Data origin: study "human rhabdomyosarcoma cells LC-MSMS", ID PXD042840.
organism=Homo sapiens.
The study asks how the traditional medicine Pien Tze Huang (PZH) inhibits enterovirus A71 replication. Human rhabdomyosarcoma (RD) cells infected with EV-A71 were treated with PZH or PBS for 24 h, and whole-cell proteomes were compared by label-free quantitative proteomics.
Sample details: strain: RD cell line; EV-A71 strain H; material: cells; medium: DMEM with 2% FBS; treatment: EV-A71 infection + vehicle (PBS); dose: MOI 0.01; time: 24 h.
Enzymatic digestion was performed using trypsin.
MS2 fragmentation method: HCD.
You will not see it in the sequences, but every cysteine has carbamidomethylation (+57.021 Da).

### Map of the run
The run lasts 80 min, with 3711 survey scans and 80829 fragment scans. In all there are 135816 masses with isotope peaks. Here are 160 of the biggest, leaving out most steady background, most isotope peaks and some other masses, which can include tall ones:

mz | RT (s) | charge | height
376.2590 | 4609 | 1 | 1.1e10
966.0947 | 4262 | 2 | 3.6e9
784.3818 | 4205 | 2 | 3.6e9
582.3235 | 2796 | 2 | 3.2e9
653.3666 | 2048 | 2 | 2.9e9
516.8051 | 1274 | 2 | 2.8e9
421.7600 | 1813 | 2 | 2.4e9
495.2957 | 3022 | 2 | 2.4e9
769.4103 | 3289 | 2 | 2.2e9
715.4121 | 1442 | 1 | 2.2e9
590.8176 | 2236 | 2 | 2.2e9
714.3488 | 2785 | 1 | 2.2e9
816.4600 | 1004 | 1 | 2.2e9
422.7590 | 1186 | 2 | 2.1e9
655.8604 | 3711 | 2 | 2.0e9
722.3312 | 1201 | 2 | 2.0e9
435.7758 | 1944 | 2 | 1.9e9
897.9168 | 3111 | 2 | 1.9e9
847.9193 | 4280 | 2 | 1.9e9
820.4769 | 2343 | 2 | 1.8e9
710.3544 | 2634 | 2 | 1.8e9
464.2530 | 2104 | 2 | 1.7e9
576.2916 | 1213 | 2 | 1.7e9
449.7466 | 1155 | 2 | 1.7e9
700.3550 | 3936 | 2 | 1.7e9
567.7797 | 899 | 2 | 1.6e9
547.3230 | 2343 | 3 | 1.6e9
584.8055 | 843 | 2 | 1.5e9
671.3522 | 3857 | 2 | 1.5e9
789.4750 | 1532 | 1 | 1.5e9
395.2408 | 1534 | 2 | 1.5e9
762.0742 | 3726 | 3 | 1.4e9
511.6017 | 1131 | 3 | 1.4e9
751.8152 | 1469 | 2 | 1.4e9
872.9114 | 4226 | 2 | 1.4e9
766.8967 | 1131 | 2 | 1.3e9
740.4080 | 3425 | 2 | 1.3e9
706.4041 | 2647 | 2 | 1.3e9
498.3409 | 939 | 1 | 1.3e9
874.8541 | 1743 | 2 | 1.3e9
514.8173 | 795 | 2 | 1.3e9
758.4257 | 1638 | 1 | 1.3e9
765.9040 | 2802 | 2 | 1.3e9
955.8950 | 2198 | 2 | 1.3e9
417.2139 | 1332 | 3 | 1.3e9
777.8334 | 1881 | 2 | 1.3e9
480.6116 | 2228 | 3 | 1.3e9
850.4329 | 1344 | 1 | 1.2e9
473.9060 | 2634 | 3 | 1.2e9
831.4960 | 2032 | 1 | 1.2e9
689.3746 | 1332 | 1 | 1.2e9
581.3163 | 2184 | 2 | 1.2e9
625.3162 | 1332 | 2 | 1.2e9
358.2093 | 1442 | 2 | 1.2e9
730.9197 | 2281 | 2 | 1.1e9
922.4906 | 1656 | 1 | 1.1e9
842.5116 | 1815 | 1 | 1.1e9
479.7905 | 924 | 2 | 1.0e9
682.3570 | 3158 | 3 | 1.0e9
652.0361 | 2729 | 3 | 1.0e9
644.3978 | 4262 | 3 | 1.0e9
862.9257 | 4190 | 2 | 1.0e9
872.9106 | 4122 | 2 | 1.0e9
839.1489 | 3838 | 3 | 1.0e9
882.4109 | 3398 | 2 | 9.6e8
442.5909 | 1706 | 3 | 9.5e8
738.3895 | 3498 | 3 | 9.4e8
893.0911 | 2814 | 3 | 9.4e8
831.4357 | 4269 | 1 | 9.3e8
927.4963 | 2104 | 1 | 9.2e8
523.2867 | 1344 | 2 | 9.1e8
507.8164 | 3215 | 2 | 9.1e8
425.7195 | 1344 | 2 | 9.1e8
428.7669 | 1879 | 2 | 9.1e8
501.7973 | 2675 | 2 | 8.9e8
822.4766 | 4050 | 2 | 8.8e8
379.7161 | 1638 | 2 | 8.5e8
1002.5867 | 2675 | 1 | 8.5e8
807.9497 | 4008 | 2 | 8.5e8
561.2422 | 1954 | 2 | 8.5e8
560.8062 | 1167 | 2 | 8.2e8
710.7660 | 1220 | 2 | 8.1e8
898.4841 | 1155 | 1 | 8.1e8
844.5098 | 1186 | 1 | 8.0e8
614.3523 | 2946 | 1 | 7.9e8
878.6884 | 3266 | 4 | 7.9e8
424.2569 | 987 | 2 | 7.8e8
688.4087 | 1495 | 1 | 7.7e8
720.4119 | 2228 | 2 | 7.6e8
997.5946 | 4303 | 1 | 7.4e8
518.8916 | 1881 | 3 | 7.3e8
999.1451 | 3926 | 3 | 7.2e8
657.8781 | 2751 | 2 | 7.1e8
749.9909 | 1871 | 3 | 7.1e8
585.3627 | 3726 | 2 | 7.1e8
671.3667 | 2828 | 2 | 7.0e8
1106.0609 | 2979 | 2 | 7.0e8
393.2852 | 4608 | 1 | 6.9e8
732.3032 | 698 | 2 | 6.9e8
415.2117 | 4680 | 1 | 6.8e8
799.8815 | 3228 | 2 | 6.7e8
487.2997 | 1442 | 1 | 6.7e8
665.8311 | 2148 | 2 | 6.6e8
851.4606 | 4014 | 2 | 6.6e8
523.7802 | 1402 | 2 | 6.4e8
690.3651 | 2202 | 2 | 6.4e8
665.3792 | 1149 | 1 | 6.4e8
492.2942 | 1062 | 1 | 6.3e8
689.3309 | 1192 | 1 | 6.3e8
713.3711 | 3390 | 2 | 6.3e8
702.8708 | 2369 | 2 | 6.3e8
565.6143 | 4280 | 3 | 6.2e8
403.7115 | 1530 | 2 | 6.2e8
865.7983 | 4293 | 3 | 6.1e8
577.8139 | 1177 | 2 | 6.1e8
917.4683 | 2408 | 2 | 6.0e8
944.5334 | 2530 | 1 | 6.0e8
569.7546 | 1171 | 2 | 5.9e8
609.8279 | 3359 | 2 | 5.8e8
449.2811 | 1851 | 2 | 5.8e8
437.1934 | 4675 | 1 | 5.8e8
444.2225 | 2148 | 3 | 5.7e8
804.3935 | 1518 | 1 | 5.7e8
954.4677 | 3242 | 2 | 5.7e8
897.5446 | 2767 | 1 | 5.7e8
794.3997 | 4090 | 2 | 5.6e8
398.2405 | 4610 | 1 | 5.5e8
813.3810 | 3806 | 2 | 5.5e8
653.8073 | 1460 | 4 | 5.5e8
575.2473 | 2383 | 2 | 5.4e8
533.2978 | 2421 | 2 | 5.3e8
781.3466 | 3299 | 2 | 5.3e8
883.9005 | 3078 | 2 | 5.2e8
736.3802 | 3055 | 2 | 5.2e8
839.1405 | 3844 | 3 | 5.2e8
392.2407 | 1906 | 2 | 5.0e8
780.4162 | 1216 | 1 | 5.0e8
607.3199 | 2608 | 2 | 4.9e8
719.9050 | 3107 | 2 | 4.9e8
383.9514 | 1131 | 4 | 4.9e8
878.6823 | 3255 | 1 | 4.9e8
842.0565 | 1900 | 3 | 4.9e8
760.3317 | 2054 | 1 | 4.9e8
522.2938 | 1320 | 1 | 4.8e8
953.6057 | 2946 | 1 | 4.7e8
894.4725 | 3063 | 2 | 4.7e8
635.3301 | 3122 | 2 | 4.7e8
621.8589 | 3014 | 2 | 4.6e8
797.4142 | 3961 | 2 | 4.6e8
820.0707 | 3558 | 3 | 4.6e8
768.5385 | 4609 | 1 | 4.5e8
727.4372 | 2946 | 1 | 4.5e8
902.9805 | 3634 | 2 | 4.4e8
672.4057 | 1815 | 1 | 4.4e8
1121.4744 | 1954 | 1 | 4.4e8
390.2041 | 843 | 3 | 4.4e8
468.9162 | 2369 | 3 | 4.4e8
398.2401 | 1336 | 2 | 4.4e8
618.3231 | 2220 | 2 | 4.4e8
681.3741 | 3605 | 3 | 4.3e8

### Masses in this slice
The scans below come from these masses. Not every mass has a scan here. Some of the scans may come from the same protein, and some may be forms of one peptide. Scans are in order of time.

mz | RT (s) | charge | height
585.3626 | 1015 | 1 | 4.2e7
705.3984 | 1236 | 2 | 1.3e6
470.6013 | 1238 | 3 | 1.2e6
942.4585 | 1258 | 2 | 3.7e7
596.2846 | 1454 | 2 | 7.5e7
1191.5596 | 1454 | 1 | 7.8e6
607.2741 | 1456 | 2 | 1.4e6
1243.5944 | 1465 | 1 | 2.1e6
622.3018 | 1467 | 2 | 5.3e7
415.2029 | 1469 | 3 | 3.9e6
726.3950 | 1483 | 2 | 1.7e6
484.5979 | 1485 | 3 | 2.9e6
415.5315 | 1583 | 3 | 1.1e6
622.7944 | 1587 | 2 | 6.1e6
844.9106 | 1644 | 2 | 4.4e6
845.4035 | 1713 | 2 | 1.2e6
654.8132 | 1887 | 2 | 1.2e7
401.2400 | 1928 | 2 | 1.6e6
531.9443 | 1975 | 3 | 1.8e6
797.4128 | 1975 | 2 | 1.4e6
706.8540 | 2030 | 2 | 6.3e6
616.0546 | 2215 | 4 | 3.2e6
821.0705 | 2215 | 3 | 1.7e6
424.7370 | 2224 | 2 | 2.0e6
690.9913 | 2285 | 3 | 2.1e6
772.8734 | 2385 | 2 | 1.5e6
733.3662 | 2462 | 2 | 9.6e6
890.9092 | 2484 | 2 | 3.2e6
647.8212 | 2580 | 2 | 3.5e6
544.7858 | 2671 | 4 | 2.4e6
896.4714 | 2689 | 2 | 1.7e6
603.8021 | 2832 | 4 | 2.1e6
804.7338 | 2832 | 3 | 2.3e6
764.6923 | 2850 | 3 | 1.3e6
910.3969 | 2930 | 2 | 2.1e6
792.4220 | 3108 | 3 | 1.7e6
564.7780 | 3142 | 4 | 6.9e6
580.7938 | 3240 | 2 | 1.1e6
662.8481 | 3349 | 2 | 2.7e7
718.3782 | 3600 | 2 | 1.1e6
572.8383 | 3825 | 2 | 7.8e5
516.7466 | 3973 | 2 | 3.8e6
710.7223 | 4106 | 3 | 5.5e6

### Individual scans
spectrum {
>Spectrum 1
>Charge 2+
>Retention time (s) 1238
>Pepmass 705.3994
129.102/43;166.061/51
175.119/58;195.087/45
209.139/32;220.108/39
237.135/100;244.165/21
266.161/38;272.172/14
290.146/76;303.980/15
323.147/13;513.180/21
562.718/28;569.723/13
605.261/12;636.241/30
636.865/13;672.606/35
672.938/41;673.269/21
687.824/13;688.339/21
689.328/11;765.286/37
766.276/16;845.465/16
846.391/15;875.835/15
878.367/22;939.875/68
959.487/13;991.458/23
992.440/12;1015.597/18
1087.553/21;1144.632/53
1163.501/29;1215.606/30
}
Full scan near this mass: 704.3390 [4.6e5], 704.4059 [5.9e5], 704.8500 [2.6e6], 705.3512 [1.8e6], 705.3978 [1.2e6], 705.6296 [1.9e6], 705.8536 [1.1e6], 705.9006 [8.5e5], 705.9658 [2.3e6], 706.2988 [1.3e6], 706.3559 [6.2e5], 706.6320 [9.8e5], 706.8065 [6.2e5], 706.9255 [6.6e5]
Likeliest peptide: HKEAVTILSQQR
Reliability: 0.90
Source protein: Golgi-associated PDZ and coiled-coil motif-containing protein (GOPC, Q9HD26)
Peak annotations: 175.119 y1, 266.161 b2, 636.865 y11++, 1015.597 y9, 1144.632 y10

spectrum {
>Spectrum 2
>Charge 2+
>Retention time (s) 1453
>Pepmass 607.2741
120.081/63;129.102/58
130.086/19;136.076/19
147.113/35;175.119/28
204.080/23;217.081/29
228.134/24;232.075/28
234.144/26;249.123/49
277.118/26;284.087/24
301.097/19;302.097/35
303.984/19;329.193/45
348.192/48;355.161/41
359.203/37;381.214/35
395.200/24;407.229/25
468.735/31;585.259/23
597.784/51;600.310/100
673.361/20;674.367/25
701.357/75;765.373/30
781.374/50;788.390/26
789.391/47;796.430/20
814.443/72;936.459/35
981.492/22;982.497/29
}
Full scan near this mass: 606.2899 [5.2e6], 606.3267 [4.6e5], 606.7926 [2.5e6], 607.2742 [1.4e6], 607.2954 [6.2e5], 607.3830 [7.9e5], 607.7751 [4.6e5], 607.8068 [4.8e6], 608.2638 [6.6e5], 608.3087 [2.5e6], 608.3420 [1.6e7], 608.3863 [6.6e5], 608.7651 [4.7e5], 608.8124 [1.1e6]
Likeliest peptide: DDADSSIQFSK isolated at M+1
Reliability: 0.80
Peak annotations: 120.081 Imm-F, 129.102 y1-H2O, 130.086 y1-NH3, 147.113 y1, 234.144 y2, 284.087 b3-H2O, 302.097 b3, 381.214 y3, 796.430 y7, 982.497 y9

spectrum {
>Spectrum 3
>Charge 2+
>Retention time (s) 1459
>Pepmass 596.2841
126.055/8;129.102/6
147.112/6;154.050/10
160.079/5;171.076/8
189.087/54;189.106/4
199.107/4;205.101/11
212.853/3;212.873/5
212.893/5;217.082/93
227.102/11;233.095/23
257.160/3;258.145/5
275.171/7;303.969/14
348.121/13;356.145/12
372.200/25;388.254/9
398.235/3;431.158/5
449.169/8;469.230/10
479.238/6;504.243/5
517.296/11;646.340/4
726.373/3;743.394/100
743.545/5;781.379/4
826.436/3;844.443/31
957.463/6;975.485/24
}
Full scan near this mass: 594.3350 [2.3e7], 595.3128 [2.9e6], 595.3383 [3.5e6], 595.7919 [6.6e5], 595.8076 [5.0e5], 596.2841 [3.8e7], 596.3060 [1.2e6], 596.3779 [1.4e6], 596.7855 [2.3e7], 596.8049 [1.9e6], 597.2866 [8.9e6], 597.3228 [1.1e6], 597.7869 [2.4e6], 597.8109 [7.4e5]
Likeliest peptide: SEMTPEELQK
Reliability: 0.99
Source protein: Small nuclear ribonucleoprotein Sm D2 (SNRPD2, P62316)
Peak annotations: 129.102 y1-H2O, 147.112 y1, 189.087 a2, 199.107 internal TP, 205.101 internal MT-CO, 217.082 b2, 227.102 internal PE, 233.095 internal MT, 257.160 y2-H2O, 258.145 y2-NH3, 275.171 y2, 348.121 b3, 356.145 internal PEE, 372.200 y6++, 388.254 y3, 431.158 b4-H2O, 449.169 b4, 469.230 internal PEEL, 479.238 y8-H2O++, 517.296 y4, 646.340 y5, 743.394 y6, 826.436 y7-H2O, 844.443 y7, 957.463 y8-H2O, 975.485 y8

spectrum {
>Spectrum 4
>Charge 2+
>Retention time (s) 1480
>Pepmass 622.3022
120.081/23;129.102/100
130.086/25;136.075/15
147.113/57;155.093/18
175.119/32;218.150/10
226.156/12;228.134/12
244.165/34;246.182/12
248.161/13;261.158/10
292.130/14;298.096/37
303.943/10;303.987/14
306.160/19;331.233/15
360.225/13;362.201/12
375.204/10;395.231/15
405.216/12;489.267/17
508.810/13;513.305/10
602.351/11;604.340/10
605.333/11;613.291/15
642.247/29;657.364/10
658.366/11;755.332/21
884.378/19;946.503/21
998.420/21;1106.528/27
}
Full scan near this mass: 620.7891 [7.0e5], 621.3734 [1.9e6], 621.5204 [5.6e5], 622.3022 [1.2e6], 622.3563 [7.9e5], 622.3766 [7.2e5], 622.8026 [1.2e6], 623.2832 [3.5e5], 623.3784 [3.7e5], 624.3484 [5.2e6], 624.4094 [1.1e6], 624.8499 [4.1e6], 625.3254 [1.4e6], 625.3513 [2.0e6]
Likeliest peptide: HCNMVLENVK
Reliability: 0.99
Source protein: Small nuclear ribonucleoprotein Sm D2 (SNRPD2, P62316)
Peak annotations: 129.102 y1-H2O, 130.086 y1-NH3, 147.113 y1, 246.182 y2, 298.096 b2, 360.225 y3, 489.267 y4, 602.351 y5, 613.291 p-H2O++, 642.247 b5, 755.332 b6, 884.378 b7, 946.503 y8, 998.420 b8, 1106.528 y9

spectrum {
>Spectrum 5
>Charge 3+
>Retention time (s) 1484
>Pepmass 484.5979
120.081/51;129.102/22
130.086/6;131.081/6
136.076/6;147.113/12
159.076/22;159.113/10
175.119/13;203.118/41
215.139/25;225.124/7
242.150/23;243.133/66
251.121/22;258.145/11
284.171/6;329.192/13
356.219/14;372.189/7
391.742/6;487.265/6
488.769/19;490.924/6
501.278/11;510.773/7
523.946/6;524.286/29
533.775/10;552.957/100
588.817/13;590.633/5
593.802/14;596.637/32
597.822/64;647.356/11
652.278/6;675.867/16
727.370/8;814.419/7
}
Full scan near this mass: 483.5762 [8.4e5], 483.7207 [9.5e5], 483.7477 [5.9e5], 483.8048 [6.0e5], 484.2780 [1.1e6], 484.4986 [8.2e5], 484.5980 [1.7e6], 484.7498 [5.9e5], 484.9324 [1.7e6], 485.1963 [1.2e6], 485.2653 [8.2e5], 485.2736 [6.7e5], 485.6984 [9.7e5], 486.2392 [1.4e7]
Likeliest peptide: TGVFAPRPSTGPHK
Reliability: 0.99
Source protein: Small ribosomal subunit protein eS4, X isoform (RPS4X, P62701) (or a close relative)
Peak annotations: 120.081 Imm-F, 129.102 y1-H2O, 130.086 y1-NH3, 131.081 a2, 147.113 y1, 159.076 b2, 258.145 b3, 284.171 y2, 488.769 y9++, 524.286 y10++, 588.817 y11-H2O++, 597.822 y11++, 647.356 y12++, 675.867 y13++

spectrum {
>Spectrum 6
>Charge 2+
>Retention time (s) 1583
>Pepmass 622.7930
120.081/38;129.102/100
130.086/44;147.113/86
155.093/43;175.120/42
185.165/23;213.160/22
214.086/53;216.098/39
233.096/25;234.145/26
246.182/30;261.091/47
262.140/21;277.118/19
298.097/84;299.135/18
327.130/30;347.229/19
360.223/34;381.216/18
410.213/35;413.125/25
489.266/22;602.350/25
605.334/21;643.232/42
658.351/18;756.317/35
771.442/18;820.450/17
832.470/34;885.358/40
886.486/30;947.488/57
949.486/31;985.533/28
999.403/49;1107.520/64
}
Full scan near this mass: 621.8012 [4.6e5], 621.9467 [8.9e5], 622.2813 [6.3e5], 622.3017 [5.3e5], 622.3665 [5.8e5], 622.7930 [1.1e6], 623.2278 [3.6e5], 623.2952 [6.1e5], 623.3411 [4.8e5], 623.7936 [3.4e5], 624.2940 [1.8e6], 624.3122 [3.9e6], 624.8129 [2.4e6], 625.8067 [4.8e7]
Against scan 4, the neutral mass is about 0.98 Da heavier. Recurring here: that scan's b2, y1, y2, y3, y4 and y5. Shifted by that mass: that scan's b5 to 643.232, b6 to 756.317, b7 to 885.358, b8 to 999.403, y8 to 947.488.
Likeliest peptide: HCN[Deamidated]MVLENVK
Reliability: 0.99
Source protein: Small nuclear ribonucleoprotein Sm D2 (SNRPD2, P62316)
Peak annotations: 129.102 y1-H2O, 130.086 y1-NH3, 147.113 y1, 185.165 internal VL-CO, 213.160 internal VL, 246.182 y2, 298.097 b2, 360.223 y3, 413.125 b3, 489.266 y4, 602.350 y5, 643.232 b5, 756.317 b6, 885.358 b7, 947.488 y8, 999.403 b8, 1107.520 y9

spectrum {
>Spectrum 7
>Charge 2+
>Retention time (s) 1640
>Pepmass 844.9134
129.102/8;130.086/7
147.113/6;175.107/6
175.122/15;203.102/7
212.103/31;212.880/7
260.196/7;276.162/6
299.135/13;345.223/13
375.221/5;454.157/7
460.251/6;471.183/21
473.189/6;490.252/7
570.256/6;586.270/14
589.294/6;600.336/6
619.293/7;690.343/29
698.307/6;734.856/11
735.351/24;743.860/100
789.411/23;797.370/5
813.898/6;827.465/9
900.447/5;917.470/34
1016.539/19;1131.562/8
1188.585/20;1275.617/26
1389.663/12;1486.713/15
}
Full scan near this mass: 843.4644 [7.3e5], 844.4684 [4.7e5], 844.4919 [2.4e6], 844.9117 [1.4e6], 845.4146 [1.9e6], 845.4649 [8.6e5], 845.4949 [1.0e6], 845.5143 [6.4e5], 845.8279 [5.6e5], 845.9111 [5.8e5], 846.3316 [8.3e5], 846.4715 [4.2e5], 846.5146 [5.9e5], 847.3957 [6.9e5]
Likeliest peptide: TTPNSGDVQVTEDAVR
Reliability: 0.99
Source protein: General transcription factor IIF subunit 1 (GTF2F1, P35269)
Peak annotations: 175.107 a2, 175.122 y1, 203.102 b2, 212.103 internal PN, 299.135 internal PNS, 345.223 y3, 460.251 y4, 471.183 internal PNSGD, 589.294 y5, 690.343 y6, 734.856 y14-H2O++, 735.351 y14-NH3++, 743.860 y14++, 789.411 y7, 900.447 y8-NH3, 917.470 y8, 1016.539 y9, 1131.562 y10, 1188.585 y11, 1275.617 y12, 1389.663 y13, 1486.713 y14

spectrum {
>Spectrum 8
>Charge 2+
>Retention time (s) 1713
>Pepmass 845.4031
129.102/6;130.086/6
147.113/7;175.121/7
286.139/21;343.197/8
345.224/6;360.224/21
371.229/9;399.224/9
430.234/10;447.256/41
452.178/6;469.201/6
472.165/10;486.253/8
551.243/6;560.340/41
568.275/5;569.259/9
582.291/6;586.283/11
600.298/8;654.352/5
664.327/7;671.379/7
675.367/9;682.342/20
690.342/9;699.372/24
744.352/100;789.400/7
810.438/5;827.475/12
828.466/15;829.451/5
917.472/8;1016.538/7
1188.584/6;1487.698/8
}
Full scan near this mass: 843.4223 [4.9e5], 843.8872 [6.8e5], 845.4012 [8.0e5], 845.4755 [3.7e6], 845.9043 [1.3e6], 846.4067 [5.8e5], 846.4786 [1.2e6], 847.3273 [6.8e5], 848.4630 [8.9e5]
Compared with scan 7, this peptide measures about 0.98 Da heavier. The peaks in common include that scan's y1, y3, y6, y8, y9 and y11. Shifted by that mass, divided by the ion's charge: that scan's y14 to 1487.698, y14++ to 744.352.
Likeliest peptide: TTPN[Deamidated]SGDVQVTEDAVR
Reliability: 0.95
Source protein: General transcription factor IIF subunit 1 (GTF2F1, P35269)
Peak annotations: 175.121 y1, 286.139 internal DAV, 345.224 y3, 472.165 internal PN[Deamidated]SGD, 586.283 y11-NH3++, 690.342 y6, 744.352 y14++, 917.472 y8, 1016.538 y9, 1188.584 y11, 1487.698 y14

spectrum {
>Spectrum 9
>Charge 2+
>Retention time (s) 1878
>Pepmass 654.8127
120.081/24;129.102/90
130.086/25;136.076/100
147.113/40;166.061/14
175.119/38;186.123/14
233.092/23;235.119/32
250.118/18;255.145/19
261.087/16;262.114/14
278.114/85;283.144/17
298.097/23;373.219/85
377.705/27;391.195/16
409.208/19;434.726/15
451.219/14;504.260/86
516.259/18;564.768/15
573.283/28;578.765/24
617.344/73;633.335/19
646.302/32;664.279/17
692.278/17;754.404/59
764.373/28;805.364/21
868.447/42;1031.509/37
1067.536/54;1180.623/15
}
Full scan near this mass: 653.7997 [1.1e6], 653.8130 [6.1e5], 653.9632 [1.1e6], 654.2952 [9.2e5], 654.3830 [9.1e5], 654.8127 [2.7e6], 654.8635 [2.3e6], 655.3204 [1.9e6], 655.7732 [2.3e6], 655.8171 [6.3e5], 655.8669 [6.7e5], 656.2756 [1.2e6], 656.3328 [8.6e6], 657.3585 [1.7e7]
Likeliest peptide: YNYNHLMPTR
Reliability: 0.99
Source protein: Large ribosomal subunit protein eL27 (RPL27, P61353)
Peak annotations: 136.076 Imm-Y, 175.119 y1, 250.118 a2, 261.087 b2-NH3, 278.114 b2, 373.219 y3, 377.705 y6++, 434.726 y7++, 504.260 y4, 516.259 y8++, 564.768 y9-NH3++, 573.283 y9++, 617.344 y5, 646.302 p-NH3++, 692.278 b5, 754.404 y6, 805.364 b6, 868.447 y7, 1031.509 y8

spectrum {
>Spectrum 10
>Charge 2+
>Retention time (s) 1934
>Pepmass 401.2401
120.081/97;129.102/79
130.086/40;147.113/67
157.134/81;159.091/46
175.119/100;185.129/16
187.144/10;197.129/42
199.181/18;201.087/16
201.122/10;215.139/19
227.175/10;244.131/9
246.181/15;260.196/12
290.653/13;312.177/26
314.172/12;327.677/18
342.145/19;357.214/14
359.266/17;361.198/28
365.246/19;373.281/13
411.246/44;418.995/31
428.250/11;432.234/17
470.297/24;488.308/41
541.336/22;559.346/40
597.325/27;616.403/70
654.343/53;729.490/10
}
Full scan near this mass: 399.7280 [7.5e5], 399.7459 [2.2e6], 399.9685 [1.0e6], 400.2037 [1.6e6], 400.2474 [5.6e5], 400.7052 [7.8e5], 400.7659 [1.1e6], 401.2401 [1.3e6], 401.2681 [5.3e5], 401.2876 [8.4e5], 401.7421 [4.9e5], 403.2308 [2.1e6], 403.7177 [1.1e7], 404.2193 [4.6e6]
Likeliest peptide: no peptide assigned

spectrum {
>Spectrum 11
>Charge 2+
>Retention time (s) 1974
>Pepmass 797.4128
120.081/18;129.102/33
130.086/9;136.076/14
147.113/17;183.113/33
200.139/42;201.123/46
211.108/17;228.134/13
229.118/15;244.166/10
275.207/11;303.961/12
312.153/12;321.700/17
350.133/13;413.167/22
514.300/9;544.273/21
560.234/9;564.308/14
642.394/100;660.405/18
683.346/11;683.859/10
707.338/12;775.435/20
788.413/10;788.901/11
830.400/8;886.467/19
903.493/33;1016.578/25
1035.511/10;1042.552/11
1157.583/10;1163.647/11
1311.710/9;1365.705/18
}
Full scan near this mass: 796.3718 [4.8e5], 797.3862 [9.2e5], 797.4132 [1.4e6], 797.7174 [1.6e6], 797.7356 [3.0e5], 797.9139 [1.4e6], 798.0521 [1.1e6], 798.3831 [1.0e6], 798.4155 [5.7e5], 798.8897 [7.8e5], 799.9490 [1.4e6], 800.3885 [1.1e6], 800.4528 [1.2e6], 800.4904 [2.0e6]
Likeliest peptide: EVSDFIQDSGQIKK
Reliability: 0.99
Source protein: Sperm-associated antigen 7 (SPAG7, O75391)
Peak annotations: 120.081 Imm-F, 129.102 y1-H2O, 130.086 y1-NH3, 147.113 y1, 201.123 a2, 211.108 b2-H2O, 229.118 b2, 275.207 y2, 350.133 internal SDF, 413.167 b4-H2O, 560.234 b5-H2O, 642.394 y6-H2O, 660.405 y6, 683.346 y12++, 775.435 y7, 788.413 p-H2O++, 788.901 p-NH3++, 886.467 y8-NH3, 903.493 y8, 1016.578 y9, 1163.647 y10, 1365.705 y12

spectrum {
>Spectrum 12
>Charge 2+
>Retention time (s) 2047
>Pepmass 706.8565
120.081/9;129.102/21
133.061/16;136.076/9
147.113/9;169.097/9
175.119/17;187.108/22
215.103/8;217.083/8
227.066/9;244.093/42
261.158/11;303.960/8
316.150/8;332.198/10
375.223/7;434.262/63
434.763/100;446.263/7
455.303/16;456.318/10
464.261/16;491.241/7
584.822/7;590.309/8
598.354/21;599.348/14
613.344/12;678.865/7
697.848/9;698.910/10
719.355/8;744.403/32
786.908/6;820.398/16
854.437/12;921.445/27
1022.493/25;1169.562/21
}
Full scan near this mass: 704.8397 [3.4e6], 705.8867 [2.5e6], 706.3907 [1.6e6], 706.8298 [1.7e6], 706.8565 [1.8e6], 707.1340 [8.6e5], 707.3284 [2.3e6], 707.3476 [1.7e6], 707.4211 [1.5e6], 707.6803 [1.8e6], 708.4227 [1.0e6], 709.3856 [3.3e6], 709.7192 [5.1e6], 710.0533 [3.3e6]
Likeliest peptide: EDHEGLGISITGGK
Reliability: 0.60
Source protein: Golgi-associated PDZ and coiled-coil motif-containing protein (GOPC, Q9HD26), if the peptide is right
Peak annotations: 129.102 y1-H2O, 147.113 y1, 187.108 y2-NH3, 217.083 a2, 227.066 b2-H2O, 261.158 y3, 584.822 y12++, 697.848 p-H2O++
Likely also present: DQFTTTEVNMAR, 2+, precursor 706.83. Ions: 175.119 y1, 244.093 b2, 491.241 y4, 590.309 y5, 719.355 y6, 820.398 y7, 921.445 y8, 1022.493 y9, 1169.562 y10

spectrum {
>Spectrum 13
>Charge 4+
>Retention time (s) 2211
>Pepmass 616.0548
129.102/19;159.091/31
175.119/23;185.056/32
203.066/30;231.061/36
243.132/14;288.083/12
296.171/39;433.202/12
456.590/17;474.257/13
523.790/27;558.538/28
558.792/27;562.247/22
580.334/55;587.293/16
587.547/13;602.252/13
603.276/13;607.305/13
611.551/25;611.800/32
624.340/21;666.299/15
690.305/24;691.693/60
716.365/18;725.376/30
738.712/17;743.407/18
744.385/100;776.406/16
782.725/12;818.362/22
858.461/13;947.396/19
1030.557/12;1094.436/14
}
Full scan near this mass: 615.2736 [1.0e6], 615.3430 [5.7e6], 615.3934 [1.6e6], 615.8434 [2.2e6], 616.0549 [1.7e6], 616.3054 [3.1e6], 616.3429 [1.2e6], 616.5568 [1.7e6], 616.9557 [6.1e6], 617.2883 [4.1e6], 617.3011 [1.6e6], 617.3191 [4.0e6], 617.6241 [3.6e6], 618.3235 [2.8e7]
Likeliest peptide: DDGTSDRPYSHALVAGIDRYPR
Reliability: 0.99
Source protein: Large ribosomal subunit protein eL27 (RPL27, P61353)
Peak annotations: 175.119 y1, 203.066 a2, 231.061 b2, 288.083 b3, 296.171 y4++, 456.590 y12+++, 474.257 y8++, 523.790 y9++, 558.538 y20++++, 558.792 y20++++ isotope, 580.334 y10++, 587.293 y21++++, 587.547 y21++++ isotope, 611.551 p-H2O++++, 611.800 p-NH3++++, 624.340 y16+++, 691.693 y18+++, 725.376 y19+++, 744.385 y20+++, 782.725 y21+++, 858.461 y7-H2O, 1094.436 b10

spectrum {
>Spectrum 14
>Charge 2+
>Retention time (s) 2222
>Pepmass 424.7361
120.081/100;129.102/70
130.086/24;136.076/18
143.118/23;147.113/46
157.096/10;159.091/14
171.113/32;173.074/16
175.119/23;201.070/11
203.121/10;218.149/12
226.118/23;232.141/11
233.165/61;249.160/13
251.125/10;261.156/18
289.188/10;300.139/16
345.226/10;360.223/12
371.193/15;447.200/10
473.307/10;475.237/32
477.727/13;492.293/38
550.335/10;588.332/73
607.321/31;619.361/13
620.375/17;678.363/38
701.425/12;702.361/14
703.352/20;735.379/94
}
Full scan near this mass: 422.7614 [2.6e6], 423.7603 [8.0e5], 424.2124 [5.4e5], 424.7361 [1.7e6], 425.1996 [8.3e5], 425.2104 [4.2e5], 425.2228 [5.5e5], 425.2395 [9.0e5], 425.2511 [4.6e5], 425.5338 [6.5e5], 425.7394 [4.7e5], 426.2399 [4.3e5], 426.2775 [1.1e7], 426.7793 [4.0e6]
Likeliest peptide: LGADFIGR
Reliability: 0.99
Source protein: Adhesion G protein-coupled receptor L2 (ADGRL2, O95490)
Peak annotations: 120.081 Imm-F, 143.118 a2, 171.113 b2, 175.119 y1, 232.141 y2, 345.226 y3, 492.293 y4, 607.321 y5, 678.363 y6, 735.379 y7

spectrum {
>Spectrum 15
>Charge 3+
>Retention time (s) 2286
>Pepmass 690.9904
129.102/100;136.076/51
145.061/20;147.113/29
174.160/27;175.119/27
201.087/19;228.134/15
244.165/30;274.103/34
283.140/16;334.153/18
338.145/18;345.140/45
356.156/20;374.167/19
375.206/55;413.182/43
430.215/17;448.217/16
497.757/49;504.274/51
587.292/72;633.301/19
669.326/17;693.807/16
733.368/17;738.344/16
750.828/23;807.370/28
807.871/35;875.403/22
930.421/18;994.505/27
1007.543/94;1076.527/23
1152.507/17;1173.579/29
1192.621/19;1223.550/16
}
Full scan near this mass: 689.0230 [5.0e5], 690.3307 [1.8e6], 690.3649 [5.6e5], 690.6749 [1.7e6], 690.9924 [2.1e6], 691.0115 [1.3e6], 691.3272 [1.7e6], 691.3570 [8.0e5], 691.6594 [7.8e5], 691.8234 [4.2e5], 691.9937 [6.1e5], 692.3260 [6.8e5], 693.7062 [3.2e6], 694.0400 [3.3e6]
Likeliest peptide: SGEAIINYANYHDTSPYR
Reliability: 0.99
Source protein: Adhesion G protein-coupled receptor L2 (ADGRL2, O95490)
Peak annotations: 136.076 Imm-Y, 145.061 b2, 175.119 y1, 274.103 b3, 345.140 b4, 693.807 y11++, 738.344 y6, 750.828 y12++, 807.370 y13++, 807.871 y13++ isotope, 875.403 y7, 1152.507 y9, 1223.550 y10

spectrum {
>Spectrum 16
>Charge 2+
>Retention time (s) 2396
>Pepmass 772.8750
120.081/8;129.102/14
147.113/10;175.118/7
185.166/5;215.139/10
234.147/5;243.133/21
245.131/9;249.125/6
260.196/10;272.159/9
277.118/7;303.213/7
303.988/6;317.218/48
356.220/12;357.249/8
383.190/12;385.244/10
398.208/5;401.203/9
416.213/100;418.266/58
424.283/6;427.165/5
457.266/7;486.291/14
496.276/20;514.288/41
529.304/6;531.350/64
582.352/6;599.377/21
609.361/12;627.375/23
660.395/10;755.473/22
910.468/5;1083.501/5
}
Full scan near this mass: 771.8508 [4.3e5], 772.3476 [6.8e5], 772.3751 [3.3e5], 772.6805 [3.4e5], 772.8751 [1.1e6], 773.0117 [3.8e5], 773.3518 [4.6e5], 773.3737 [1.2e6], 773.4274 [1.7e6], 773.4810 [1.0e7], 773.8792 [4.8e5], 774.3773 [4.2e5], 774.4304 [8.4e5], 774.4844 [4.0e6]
Likeliest peptide: FEATWETVYDKR
Reliability: 0.90
Source protein: Adhesion G protein-coupled receptor L2 (ADGRL2, O95490)
Peak annotations: 120.081 Imm-F, 175.118 y1, 249.125 a2, 277.118 b2, 303.213 y2, 910.468 y7

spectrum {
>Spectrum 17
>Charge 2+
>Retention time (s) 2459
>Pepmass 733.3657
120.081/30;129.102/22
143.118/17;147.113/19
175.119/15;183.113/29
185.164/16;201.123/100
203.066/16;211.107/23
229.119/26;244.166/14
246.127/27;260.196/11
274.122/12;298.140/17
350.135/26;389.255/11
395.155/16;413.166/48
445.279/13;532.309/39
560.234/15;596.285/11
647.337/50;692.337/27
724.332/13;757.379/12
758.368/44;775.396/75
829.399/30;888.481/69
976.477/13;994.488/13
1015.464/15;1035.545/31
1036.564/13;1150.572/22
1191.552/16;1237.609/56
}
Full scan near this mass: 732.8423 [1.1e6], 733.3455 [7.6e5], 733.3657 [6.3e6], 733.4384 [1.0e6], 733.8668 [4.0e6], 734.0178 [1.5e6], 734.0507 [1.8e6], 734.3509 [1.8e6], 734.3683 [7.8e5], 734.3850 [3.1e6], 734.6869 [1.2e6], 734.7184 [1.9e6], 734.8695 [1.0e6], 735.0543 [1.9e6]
Compared with scan 11, this peptide measures about 128.09 Da lighter. The peaks in common include scan 11's b2 and y1. Moved by the same mass: scan 11's y6 to 532.309 (y5 here), y7 to 647.337 (y6 here), y8 to 775.396 (y7 here), y9 to 888.481 (y8 here), y10 to 1035.545 (y9 here).
Likeliest peptide: EVSDFIQDSGQIK
Reliability: 0.99
Source protein: Sperm-associated antigen 7 (SPAG7, O75391)
Peak annotations: 120.081 Imm-F, 129.102 y1-H2O, 147.113 y1, 201.123 a2, 203.066 internal SD, 211.107 b2-H2O, 229.119 b2, 260.196 y2, 298.140 b3-H2O, 350.135 internal SDF, 413.166 b4-H2O, 445.279 y4, 532.309 y5, 560.234 b5-H2O, 647.337 y6, 757.379 y7-H2O, 758.368 y7-NH3, 775.396 y7, 888.481 y8, 1035.545 y9, 1150.572 y10, 1237.609 y11

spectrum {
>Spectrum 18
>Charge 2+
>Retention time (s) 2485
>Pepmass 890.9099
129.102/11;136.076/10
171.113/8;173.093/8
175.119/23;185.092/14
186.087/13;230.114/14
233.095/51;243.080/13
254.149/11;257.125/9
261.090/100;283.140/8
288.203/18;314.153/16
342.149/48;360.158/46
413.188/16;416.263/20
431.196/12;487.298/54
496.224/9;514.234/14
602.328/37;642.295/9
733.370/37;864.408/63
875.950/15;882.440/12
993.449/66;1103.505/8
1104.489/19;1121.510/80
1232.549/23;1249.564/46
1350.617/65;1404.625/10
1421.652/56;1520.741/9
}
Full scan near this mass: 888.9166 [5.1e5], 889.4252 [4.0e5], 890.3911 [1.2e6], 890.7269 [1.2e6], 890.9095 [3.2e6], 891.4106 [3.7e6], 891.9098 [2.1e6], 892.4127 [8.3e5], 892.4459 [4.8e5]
Likeliest peptide: EMVATQQEMMDAQLR
Reliability: 0.99
Source protein: NADH dehydrogenase [ubiquinone] 1 beta subcomplex subunit 7 (NDUFB7, P17568)
Peak annotations: 171.113 internal VA, 173.093 internal AT, 175.119 y1, 230.114 internal TQ, 233.095 a2, 243.080 b2-H2O, 257.125 internal QQ, 261.090 b2, 288.203 y2, 342.149 b3-H2O, 360.158 b3, 413.188 b4-H2O, 416.263 y3, 431.196 b4, 487.298 y4, 514.234 b5-H2O, 602.328 y5, 642.295 b6-H2O, 733.370 y6, 864.408 y7, 993.449 y8, 1103.505 y9-H2O, 1104.489 y9-NH3, 1121.510 y9, 1232.549 y10-NH3, 1249.564 y10, 1350.617 y11, 1404.625 y12-NH3, 1421.652 y12

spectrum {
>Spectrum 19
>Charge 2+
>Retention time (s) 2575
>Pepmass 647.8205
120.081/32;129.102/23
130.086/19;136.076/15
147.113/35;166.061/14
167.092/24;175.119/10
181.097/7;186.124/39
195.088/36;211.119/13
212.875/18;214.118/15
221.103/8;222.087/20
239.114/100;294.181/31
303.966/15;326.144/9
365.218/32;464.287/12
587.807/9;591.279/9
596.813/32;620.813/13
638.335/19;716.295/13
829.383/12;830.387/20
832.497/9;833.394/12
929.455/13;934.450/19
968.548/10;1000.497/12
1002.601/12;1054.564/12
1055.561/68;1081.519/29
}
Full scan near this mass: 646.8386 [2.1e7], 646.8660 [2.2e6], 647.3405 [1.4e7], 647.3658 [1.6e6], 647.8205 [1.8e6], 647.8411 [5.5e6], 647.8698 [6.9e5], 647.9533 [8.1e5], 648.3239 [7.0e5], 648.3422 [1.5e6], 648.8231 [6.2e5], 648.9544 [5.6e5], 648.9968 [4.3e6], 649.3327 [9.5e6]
Likeliest peptide: NVFTSAEELER
Reliability: 0.90
Source protein: Protein eva-1 homolog A (EVA1A, Q9H8M9) (or a close relative)
Peak annotations: 120.081 Imm-F, 175.119 y1, 186.124 a2, 214.118 b2, 833.394 y7, 934.450 y8, 1081.519 y9

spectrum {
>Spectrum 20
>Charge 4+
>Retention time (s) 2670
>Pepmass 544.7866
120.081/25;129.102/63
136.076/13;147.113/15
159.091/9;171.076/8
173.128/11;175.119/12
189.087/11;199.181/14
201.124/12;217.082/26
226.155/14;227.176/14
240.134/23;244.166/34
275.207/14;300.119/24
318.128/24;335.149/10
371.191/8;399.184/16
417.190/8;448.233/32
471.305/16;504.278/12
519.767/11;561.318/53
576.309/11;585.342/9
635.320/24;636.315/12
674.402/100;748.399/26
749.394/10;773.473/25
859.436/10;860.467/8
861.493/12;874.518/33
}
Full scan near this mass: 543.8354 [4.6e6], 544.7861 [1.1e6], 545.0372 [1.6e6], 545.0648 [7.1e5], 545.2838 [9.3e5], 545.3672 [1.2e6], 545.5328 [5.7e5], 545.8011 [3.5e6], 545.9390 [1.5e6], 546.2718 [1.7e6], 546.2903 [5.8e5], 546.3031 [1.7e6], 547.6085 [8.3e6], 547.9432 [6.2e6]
Likeliest peptide: EKPKPTPDYLMQLMNDKK
Reliability: 0.90
Source protein: KH domain-containing RNA-binding protein QKI (QKI, Q96PU8)
Peak annotations: 129.102 y1-H2O, 136.076 Imm-Y, 147.113 y1, 240.134 b2-H2O, 275.207 y2, 504.278 y4, 519.767 b9-H2O++, 576.309 b10-H2O++, 635.320 y5, 748.399 y6, 859.436 y7-NH3

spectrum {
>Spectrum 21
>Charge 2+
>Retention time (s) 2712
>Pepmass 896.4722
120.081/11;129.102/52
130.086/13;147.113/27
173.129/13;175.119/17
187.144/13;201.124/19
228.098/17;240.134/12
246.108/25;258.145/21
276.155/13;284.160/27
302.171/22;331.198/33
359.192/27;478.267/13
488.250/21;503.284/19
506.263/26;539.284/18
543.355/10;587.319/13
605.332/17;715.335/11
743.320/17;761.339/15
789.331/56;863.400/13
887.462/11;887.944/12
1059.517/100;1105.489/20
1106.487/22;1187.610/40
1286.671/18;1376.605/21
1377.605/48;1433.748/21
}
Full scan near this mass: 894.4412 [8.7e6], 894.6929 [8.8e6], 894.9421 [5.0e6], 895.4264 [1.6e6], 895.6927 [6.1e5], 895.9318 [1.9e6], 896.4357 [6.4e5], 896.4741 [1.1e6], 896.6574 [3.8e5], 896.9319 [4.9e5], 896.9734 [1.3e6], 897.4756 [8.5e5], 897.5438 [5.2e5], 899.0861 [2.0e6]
Likeliest peptide: TSGIFVKPVNMDNLEK
Reliability: 0.99
Source protein: Exostosin-like 2 (EXTL2, Q9UBQ6)
Peak annotations: 120.081 Imm-F, 129.102 y1-H2O, 130.086 y1-NH3, 147.113 y1, 228.098 b3-H2O, 246.108 b3, 258.145 y2-H2O, 276.155 y2, 331.198 a4, 359.192 b4, 478.267 a5, 488.250 b5-H2O, 503.284 y4, 506.263 b5, 587.319 b6-H2O, 605.332 b6, 863.400 y7, 887.462 p-H2O++, 887.944 p-NH3++, 1059.517 y9, 1187.610 y10, 1286.671 y11, 1433.748 y12

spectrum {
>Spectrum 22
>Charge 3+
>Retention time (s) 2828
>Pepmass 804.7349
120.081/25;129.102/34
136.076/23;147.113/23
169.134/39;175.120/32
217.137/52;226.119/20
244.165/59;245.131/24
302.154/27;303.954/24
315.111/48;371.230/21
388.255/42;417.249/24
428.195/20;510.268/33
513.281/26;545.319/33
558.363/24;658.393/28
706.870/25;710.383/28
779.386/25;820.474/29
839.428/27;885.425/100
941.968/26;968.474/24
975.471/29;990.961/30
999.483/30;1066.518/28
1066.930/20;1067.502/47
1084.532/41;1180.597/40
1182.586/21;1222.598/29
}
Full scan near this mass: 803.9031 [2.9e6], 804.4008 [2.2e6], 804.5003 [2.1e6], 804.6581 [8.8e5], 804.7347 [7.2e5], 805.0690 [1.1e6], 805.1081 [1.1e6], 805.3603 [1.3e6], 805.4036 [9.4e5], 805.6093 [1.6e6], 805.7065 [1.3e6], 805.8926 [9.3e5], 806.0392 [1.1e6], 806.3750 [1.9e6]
Likeliest peptide: IMGLDLPDGGHLTHGYMSDVKR
Reliability: 0.90
Source protein: Serine hydroxymethyltransferase, mitochondrial (SHMT2, P34897)
Peak annotations: 136.076 Imm-Y, 175.120 y1, 217.137 a2, 245.131 b2, 302.154 b3, 779.386 y14++, 885.425 y16++, 941.968 y17++, 990.961 y18-NH3++, 999.483 y18++, 1084.532 y20++

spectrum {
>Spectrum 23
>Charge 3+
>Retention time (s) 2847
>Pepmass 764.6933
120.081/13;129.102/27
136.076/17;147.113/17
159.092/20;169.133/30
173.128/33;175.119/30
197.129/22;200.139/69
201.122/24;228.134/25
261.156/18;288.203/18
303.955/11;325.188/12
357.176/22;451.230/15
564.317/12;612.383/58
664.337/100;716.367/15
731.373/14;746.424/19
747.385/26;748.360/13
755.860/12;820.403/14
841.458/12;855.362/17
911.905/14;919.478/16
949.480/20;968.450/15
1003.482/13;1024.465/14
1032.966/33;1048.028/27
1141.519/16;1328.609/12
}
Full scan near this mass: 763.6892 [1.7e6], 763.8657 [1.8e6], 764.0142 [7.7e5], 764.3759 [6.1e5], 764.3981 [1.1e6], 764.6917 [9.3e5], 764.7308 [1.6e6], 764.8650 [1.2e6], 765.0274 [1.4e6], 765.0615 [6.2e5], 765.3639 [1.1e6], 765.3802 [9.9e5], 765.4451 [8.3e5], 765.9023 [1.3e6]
Likeliest peptide: NIELICQENEGENDPVLQR and a sodium ion in place of a proton (+21.982 Da), position not fixed by the fragments
Reliability: 0.40
Source protein: Microtubule-associated protein RP/EB family member 1 (MAPRE1, Q15691), if the peptide is right
Peak annotations: 175.119 y1, 200.139 a2, 228.134 b2, 357.176 b3, 612.383 y5, 841.458 y7, 855.362 y14++, 911.905 y15++, 968.450 y16++, 1024.465 y17-NH3++, 1032.966 y17++

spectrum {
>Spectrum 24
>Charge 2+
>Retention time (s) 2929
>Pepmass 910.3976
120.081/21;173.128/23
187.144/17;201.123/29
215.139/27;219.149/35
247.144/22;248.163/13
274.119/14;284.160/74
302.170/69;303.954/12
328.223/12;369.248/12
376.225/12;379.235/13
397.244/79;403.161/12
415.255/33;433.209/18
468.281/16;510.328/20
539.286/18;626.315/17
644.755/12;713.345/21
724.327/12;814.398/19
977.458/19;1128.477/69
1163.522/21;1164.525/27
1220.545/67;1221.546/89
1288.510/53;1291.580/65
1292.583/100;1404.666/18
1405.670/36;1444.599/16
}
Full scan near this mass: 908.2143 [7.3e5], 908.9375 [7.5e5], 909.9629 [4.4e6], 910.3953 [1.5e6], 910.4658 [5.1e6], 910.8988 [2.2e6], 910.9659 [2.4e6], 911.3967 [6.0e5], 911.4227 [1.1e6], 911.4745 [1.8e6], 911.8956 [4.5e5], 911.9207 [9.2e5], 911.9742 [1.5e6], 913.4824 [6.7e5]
Likeliest peptide: FVEGVCPFCGYEEAR
Reliability: 0.90
Source protein: Methionine--tRNA ligase, cytoplasmic (MARS1, P56192)
Peak annotations: 120.081 Imm-F, 219.149 a2, 247.144 b2, 433.209 b4, 644.755 y10++, 724.327 y6, 1128.477 y9, 1288.510 y10, 1444.599 y12

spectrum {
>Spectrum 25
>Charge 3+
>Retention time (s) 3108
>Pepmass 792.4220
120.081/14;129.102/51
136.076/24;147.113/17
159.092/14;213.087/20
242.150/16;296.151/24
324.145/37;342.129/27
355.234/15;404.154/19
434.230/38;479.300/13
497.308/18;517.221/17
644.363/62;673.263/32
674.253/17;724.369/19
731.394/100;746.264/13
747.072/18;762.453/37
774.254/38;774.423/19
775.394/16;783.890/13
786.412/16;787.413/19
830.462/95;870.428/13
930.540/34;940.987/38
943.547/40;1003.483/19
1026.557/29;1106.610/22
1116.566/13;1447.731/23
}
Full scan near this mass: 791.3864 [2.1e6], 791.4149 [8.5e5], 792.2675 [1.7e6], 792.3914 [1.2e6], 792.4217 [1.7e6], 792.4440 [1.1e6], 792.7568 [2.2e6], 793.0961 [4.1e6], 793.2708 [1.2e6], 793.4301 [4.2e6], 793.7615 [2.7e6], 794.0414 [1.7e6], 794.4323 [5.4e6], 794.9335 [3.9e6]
Likeliest peptide: HWMLDKLTGVFAPRPSTGPHK
Reliability: 0.60
Source protein: Small ribosomal subunit protein eS4, X isoform (RPS4X, P62701) (or a close relative), if the peptide is right
Peak annotations: 120.081 Imm-F, 129.102 y1-H2O, 147.113 y1, 159.092 Imm-W, 296.151 a2, 324.145 b2, 774.423 y15-NH3++, 786.412 p-H2O+++, 1026.557 y19++

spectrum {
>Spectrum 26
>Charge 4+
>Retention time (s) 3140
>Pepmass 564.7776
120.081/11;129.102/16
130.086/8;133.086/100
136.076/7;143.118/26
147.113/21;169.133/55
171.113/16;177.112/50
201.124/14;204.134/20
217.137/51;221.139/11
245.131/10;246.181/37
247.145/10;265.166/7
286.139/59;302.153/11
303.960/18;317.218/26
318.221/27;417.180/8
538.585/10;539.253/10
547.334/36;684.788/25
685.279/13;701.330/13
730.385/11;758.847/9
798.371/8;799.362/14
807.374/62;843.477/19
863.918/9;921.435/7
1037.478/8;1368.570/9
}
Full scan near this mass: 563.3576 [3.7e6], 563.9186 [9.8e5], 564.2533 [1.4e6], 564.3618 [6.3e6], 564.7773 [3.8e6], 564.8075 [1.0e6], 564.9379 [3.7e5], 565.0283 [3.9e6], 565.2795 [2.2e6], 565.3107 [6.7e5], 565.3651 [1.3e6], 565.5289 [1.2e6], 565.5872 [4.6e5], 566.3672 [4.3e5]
Against scan 22, this peptide measures about 156.10 Da lighter. Recurring here: that scan's b2 and b3. Shifted by that mass, divided by the ion's charge: scan 22's y14++ to 701.330 (y13++ here), y16++ to 807.374 (y15++ here), y17++ to 863.918 (y16++ here), y18++ to 921.435 (y17++ here).
Likeliest peptide: IMGLDLPDGGHLTHGYMSDVK
Reliability: 0.99
Source protein: Serine hydroxymethyltransferase, mitochondrial (SHMT2, P34897)
Peak annotations: 129.102 y1-H2O, 130.086 y1-NH3, 136.076 Imm-Y, 147.113 y1, 217.137 a2, 245.131 b2, 246.181 y2, 286.139 internal GLD, 302.153 b3, 417.180 internal MGLD, 538.585 y15+++, 701.330 y13++, 758.847 y14++, 798.371 y15-H2O++, 799.362 y7, 807.374 y15++, 863.918 y16++, 921.435 y17++, 1037.478 y9

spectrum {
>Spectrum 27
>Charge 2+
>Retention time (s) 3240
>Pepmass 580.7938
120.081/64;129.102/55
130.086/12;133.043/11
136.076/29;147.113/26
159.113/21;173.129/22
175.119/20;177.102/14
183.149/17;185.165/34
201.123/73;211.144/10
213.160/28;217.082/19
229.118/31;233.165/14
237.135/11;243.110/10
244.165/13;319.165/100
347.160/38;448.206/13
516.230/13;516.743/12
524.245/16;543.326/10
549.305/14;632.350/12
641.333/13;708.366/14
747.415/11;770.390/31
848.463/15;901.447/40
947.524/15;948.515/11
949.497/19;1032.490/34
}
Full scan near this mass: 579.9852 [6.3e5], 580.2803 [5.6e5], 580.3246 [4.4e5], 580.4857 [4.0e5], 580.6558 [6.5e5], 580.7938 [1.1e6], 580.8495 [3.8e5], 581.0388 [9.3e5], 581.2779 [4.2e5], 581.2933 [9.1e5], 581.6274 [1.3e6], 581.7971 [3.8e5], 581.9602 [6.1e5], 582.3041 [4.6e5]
Likeliest peptide: KMMFMGFIR
Reliability: 0.99
Source protein: Peroxiredoxin-like 2A (PRXL2A, Q9BRX8)
Peak annotations: 120.081 Imm-F, 175.119 y1, 516.743 y8++, 770.390 y6, 901.447 y7, 1032.490 y8

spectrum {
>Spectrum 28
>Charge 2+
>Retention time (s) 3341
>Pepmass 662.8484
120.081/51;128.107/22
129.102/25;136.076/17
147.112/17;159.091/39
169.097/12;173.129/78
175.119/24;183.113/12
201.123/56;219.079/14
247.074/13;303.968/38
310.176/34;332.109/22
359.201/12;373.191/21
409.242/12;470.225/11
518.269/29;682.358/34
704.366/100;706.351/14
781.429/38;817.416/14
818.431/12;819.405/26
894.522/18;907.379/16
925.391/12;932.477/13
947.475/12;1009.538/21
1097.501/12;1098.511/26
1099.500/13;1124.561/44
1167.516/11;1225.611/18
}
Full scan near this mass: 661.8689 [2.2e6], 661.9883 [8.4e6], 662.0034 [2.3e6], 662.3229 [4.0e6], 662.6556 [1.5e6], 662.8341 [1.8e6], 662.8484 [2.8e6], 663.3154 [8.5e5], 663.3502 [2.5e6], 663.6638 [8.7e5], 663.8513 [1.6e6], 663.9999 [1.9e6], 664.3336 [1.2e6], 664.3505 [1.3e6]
Likeliest peptide: VTDDLVCLVYK
Reliability: 0.99
Source protein: Signal recognition particle 9 kDa protein (SRP9, P49458)
Peak annotations: 129.102 y1-H2O, 136.076 Imm-Y, 147.112 y1, 173.129 a2, 183.113 b2-H2O, 201.123 b2, 310.176 y2, 332.109 internal TDD, 373.191 internal LVC, 409.242 y3, 682.358 y5, 781.429 y6, 1009.538 y8, 1124.561 y9, 1225.611 y10

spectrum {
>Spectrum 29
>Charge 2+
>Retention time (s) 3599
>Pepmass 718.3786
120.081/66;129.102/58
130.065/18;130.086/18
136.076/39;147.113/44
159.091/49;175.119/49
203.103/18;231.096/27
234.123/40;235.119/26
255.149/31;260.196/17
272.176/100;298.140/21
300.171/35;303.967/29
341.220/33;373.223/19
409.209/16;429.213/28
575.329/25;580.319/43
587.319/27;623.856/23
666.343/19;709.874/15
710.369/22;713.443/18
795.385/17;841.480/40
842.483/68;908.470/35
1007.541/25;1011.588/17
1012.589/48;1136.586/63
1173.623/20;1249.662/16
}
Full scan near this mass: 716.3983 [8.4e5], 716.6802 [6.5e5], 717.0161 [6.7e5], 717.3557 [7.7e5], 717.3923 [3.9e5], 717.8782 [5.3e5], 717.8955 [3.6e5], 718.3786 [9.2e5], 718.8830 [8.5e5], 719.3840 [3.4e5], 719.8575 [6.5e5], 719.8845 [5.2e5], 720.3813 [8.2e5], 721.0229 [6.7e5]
Likeliest peptide: WLEVLEKEFDK
Reliability: 0.99
Source protein: Golgi-associated PDZ and coiled-coil motif-containing protein (GOPC, Q9HD26)
Peak annotations: 120.081 Imm-F, 129.102 y1-H2O, 130.086 y1-NH3, 147.113 y1, 159.091 Imm-W, 272.176 a2, 300.171 b2, 409.209 y3, 429.213 b3, 666.343 y5, 709.874 p-NH3++, 710.369 p-NH3++ isotope, 795.385 y6, 908.470 y7, 1007.541 y8, 1136.586 y9, 1249.662 y10

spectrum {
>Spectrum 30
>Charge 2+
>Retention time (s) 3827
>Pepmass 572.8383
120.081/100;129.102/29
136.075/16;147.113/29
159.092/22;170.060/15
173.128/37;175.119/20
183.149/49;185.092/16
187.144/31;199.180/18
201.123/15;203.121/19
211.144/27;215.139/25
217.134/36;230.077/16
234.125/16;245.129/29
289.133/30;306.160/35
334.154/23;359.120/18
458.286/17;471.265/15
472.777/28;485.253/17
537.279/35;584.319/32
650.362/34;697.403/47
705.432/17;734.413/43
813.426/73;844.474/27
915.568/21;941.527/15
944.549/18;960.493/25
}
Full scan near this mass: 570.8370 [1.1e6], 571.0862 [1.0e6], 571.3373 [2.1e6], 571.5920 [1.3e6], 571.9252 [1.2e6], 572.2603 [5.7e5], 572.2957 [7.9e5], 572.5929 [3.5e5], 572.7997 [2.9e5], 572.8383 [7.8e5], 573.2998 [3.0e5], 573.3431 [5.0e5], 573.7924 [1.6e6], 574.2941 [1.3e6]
Likeliest peptide: SLPITIEMLK
Reliability: 0.90
Source protein: Phosphatase and actin regulator 4 (PHACTR4, Q8IZ21)
Peak annotations: 129.102 y1-H2O, 147.113 y1, 173.128 a2, 201.123 b2, 472.777 y8++, 734.413 y6, 944.549 y8

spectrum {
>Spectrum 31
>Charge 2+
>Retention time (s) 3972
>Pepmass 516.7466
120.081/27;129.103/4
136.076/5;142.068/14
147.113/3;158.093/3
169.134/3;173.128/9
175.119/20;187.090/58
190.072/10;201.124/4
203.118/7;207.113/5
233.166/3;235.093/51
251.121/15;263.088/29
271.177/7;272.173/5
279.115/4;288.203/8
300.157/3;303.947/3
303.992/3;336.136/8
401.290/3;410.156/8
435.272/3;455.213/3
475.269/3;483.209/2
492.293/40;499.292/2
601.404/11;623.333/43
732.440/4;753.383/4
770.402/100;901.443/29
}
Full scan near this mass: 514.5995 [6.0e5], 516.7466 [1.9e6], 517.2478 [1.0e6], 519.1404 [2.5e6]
Compared with scan 27, this peptide measures about 128.09 Da lighter. Recurring here: that scan's y1, y6 and y7.
Likeliest peptide: MMFMGFIR
Reliability: 0.99
Source protein: Peroxiredoxin-like 2A (PRXL2A, Q9BRX8)
Peak annotations: 120.081 Imm-F, 158.093 y1-NH3, 175.119 y1, 235.093 a2, 251.121 internal MF-CO, 263.088 b2, 271.177 y2-NH3, 279.115 internal MF, 288.203 y2, 336.136 internal FMG, 410.156 b3, 435.272 y3, 475.269 y4-NH3, 483.209 internal FMGF, 492.293 y4, 623.333 y5, 770.402 y6, 901.443 y7

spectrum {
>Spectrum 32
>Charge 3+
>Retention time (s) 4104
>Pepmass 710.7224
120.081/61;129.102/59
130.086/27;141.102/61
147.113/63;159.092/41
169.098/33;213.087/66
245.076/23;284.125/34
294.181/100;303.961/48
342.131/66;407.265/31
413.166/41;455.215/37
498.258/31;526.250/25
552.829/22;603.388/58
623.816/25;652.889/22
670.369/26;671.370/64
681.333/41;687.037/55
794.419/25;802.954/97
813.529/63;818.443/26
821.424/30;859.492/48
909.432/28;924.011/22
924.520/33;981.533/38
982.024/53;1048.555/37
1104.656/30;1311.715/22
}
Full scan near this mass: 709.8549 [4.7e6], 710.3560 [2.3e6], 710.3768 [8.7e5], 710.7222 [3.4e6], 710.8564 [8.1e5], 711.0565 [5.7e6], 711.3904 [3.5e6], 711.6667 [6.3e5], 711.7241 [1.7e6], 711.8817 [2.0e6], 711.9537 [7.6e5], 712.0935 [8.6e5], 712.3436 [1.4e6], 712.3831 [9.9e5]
Likeliest peptide: APDELWNSLGPHPIPVIFK
Reliability: 0.99
Source protein: Exostosin-like 2 (EXTL2, Q9UBQ6)
Peak annotations: 120.081 Imm-F, 129.102 y1-H2O, 130.086 y1-NH3, 141.102 a2, 147.113 y1, 159.092 Imm-W, 169.098 b2, 213.087 internal PD, 245.076 internal DE, 284.125 b3, 294.181 y2, 342.131 internal PDE, 407.265 y3, 413.166 b4, 455.215 internal PDEL, 498.258 a5, 526.250 b5, 552.829 y10++, 603.388 y5, 652.889 y12++, 687.037 y18+++, 802.954 y14++, 813.529 y7, 859.492 y15++, 924.011 y16++, 924.520 y16++ isotope, 981.533 y17++, 1104.656 y10

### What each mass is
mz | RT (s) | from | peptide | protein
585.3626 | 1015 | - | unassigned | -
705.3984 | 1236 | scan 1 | HKEAVTILSQQR | GOPC
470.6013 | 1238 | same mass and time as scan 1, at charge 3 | HKEAVTILSQQR | GOPC
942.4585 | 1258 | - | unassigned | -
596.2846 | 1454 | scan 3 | SEMTPEELQK | SNRPD2
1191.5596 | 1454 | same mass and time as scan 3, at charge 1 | SEMTPEELQK | SNRPD2
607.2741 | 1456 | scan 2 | DDADSSIQFSK isolated at M+1 (uncertain) | -
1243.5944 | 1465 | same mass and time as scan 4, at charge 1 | HCNMVLENVK | SNRPD2
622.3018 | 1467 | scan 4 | HCNMVLENVK | SNRPD2
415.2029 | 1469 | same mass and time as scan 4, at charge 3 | HCNMVLENVK | SNRPD2
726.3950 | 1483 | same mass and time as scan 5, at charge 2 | TGVFAPRPSTGPHK | RPS4X (or a close relative)
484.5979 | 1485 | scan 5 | TGVFAPRPSTGPHK | RPS4X (or a close relative)
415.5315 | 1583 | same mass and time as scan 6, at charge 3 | HCN[Deamidated]MVLENVK | SNRPD2
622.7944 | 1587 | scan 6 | HCN[Deamidated]MVLENVK | SNRPD2
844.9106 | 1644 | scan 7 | TTPNSGDVQVTEDAVR | GTF2F1
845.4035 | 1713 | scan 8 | TTPN[Deamidated]SGDVQVTEDAVR | GTF2F1
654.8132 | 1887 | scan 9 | YNYNHLMPTR | RPL27
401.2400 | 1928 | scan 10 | unassigned | -
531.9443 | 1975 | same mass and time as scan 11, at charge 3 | EVSDFIQDSGQIKK | SPAG7
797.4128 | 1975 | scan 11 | EVSDFIQDSGQIKK | SPAG7
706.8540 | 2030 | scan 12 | EDHEGLGISITGGK (uncertain) | GOPC, if the peptide is right
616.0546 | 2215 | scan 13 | DDGTSDRPYSHALVAGIDRYPR | RPL27
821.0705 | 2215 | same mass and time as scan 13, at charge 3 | DDGTSDRPYSHALVAGIDRYPR | RPL27
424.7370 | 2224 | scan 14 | LGADFIGR | ADGRL2
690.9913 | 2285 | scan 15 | SGEAIINYANYHDTSPYR | ADGRL2
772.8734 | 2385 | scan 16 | FEATWETVYDKR | ADGRL2
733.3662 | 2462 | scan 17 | EVSDFIQDSGQIK | SPAG7
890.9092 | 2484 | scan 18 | EMVATQQEMMDAQLR | NDUFB7
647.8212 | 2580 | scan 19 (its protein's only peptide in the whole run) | NVFTSAEELER | EVA1A (or a close relative) (rests on one peptide)
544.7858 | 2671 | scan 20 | EKPKPTPDYLMQLMNDKK | QKI
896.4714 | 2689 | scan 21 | TSGIFVKPVNMDNLEK | EXTL2
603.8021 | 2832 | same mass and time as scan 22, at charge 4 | IMGLDLPDGGHLTHGYMSDVKR | SHMT2
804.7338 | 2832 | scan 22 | IMGLDLPDGGHLTHGYMSDVKR | SHMT2
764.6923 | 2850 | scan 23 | NIELICQENEGENDPVLQR with a sodium ion in place of a proton (+21.982 Da) (unlocalised) (only a guess) | MAPRE1, if the peptide is right
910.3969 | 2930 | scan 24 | FVEGVCPFCGYEEAR | MARS1
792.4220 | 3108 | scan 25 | HWMLDKLTGVFAPRPSTGPHK (uncertain) | RPS4X (or a close relative), if the peptide is right
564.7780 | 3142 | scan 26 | IMGLDLPDGGHLTHGYMSDVK | SHMT2
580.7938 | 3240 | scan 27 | KMMFMGFIR | PRXL2A
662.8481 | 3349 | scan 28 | VTDDLVCLVYK | SRP9
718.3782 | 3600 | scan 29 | WLEVLEKEFDK | GOPC
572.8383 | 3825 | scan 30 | SLPITIEMLK | PHACTR4
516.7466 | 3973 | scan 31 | MMFMGFIR | PRXL2A
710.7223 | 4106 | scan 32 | APDELWNSLGPHPIPVIFK | EXTL2

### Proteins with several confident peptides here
- Scans 1 and 29: 2 peptides of Golgi-associated PDZ and coiled-coil motif-containing protein (GOPC, Q9HD26). These scans cover residues 33-43 and 349-360 of its 462 residues. Scan 12 may belong here too.
- Scans 3, 4 and 6: 2 peptides of Small nuclear ribonucleoprotein Sm D2 (SNRPD2, P62316). These scans cover residues 9-18 and 62-71 of its 118 residues.
- Scans 9 and 13: 2 peptides of Large ribosomal subunit protein eL27 (RPL27, P61353). These scans cover residues 30-51 and 75-84 of its 136 residues.
- Scans 11 and 17: 2 peptides of Sperm-associated antigen 7 (SPAG7, O75391). These scans cover residues 55-68 of its 227 residues.
- Scans 14, 15 and 16: 3 peptides of Adhesion G protein-coupled receptor L2 (ADGRL2, O95490). These scans cover residues 240-257, 298-309 and 736-743 of its 1459 residues.
- Scans 21 and 32: 2 peptides of Exostosin-like 2 (EXTL2, Q9UBQ6). These scans cover residues 106-124 and 259-274 of its 330 residues.
- Scans 22 and 26: 2 peptides of Serine hydroxymethyltransferase, mitochondrial (SHMT2, P34897). These scans cover residues 161-182 of its 504 residues.
- Scans 27 and 31: 2 peptides of Peroxiredoxin-like 2A (PRXL2A, Q9BRX8). These scans cover residues 147-155 of its 229 residues.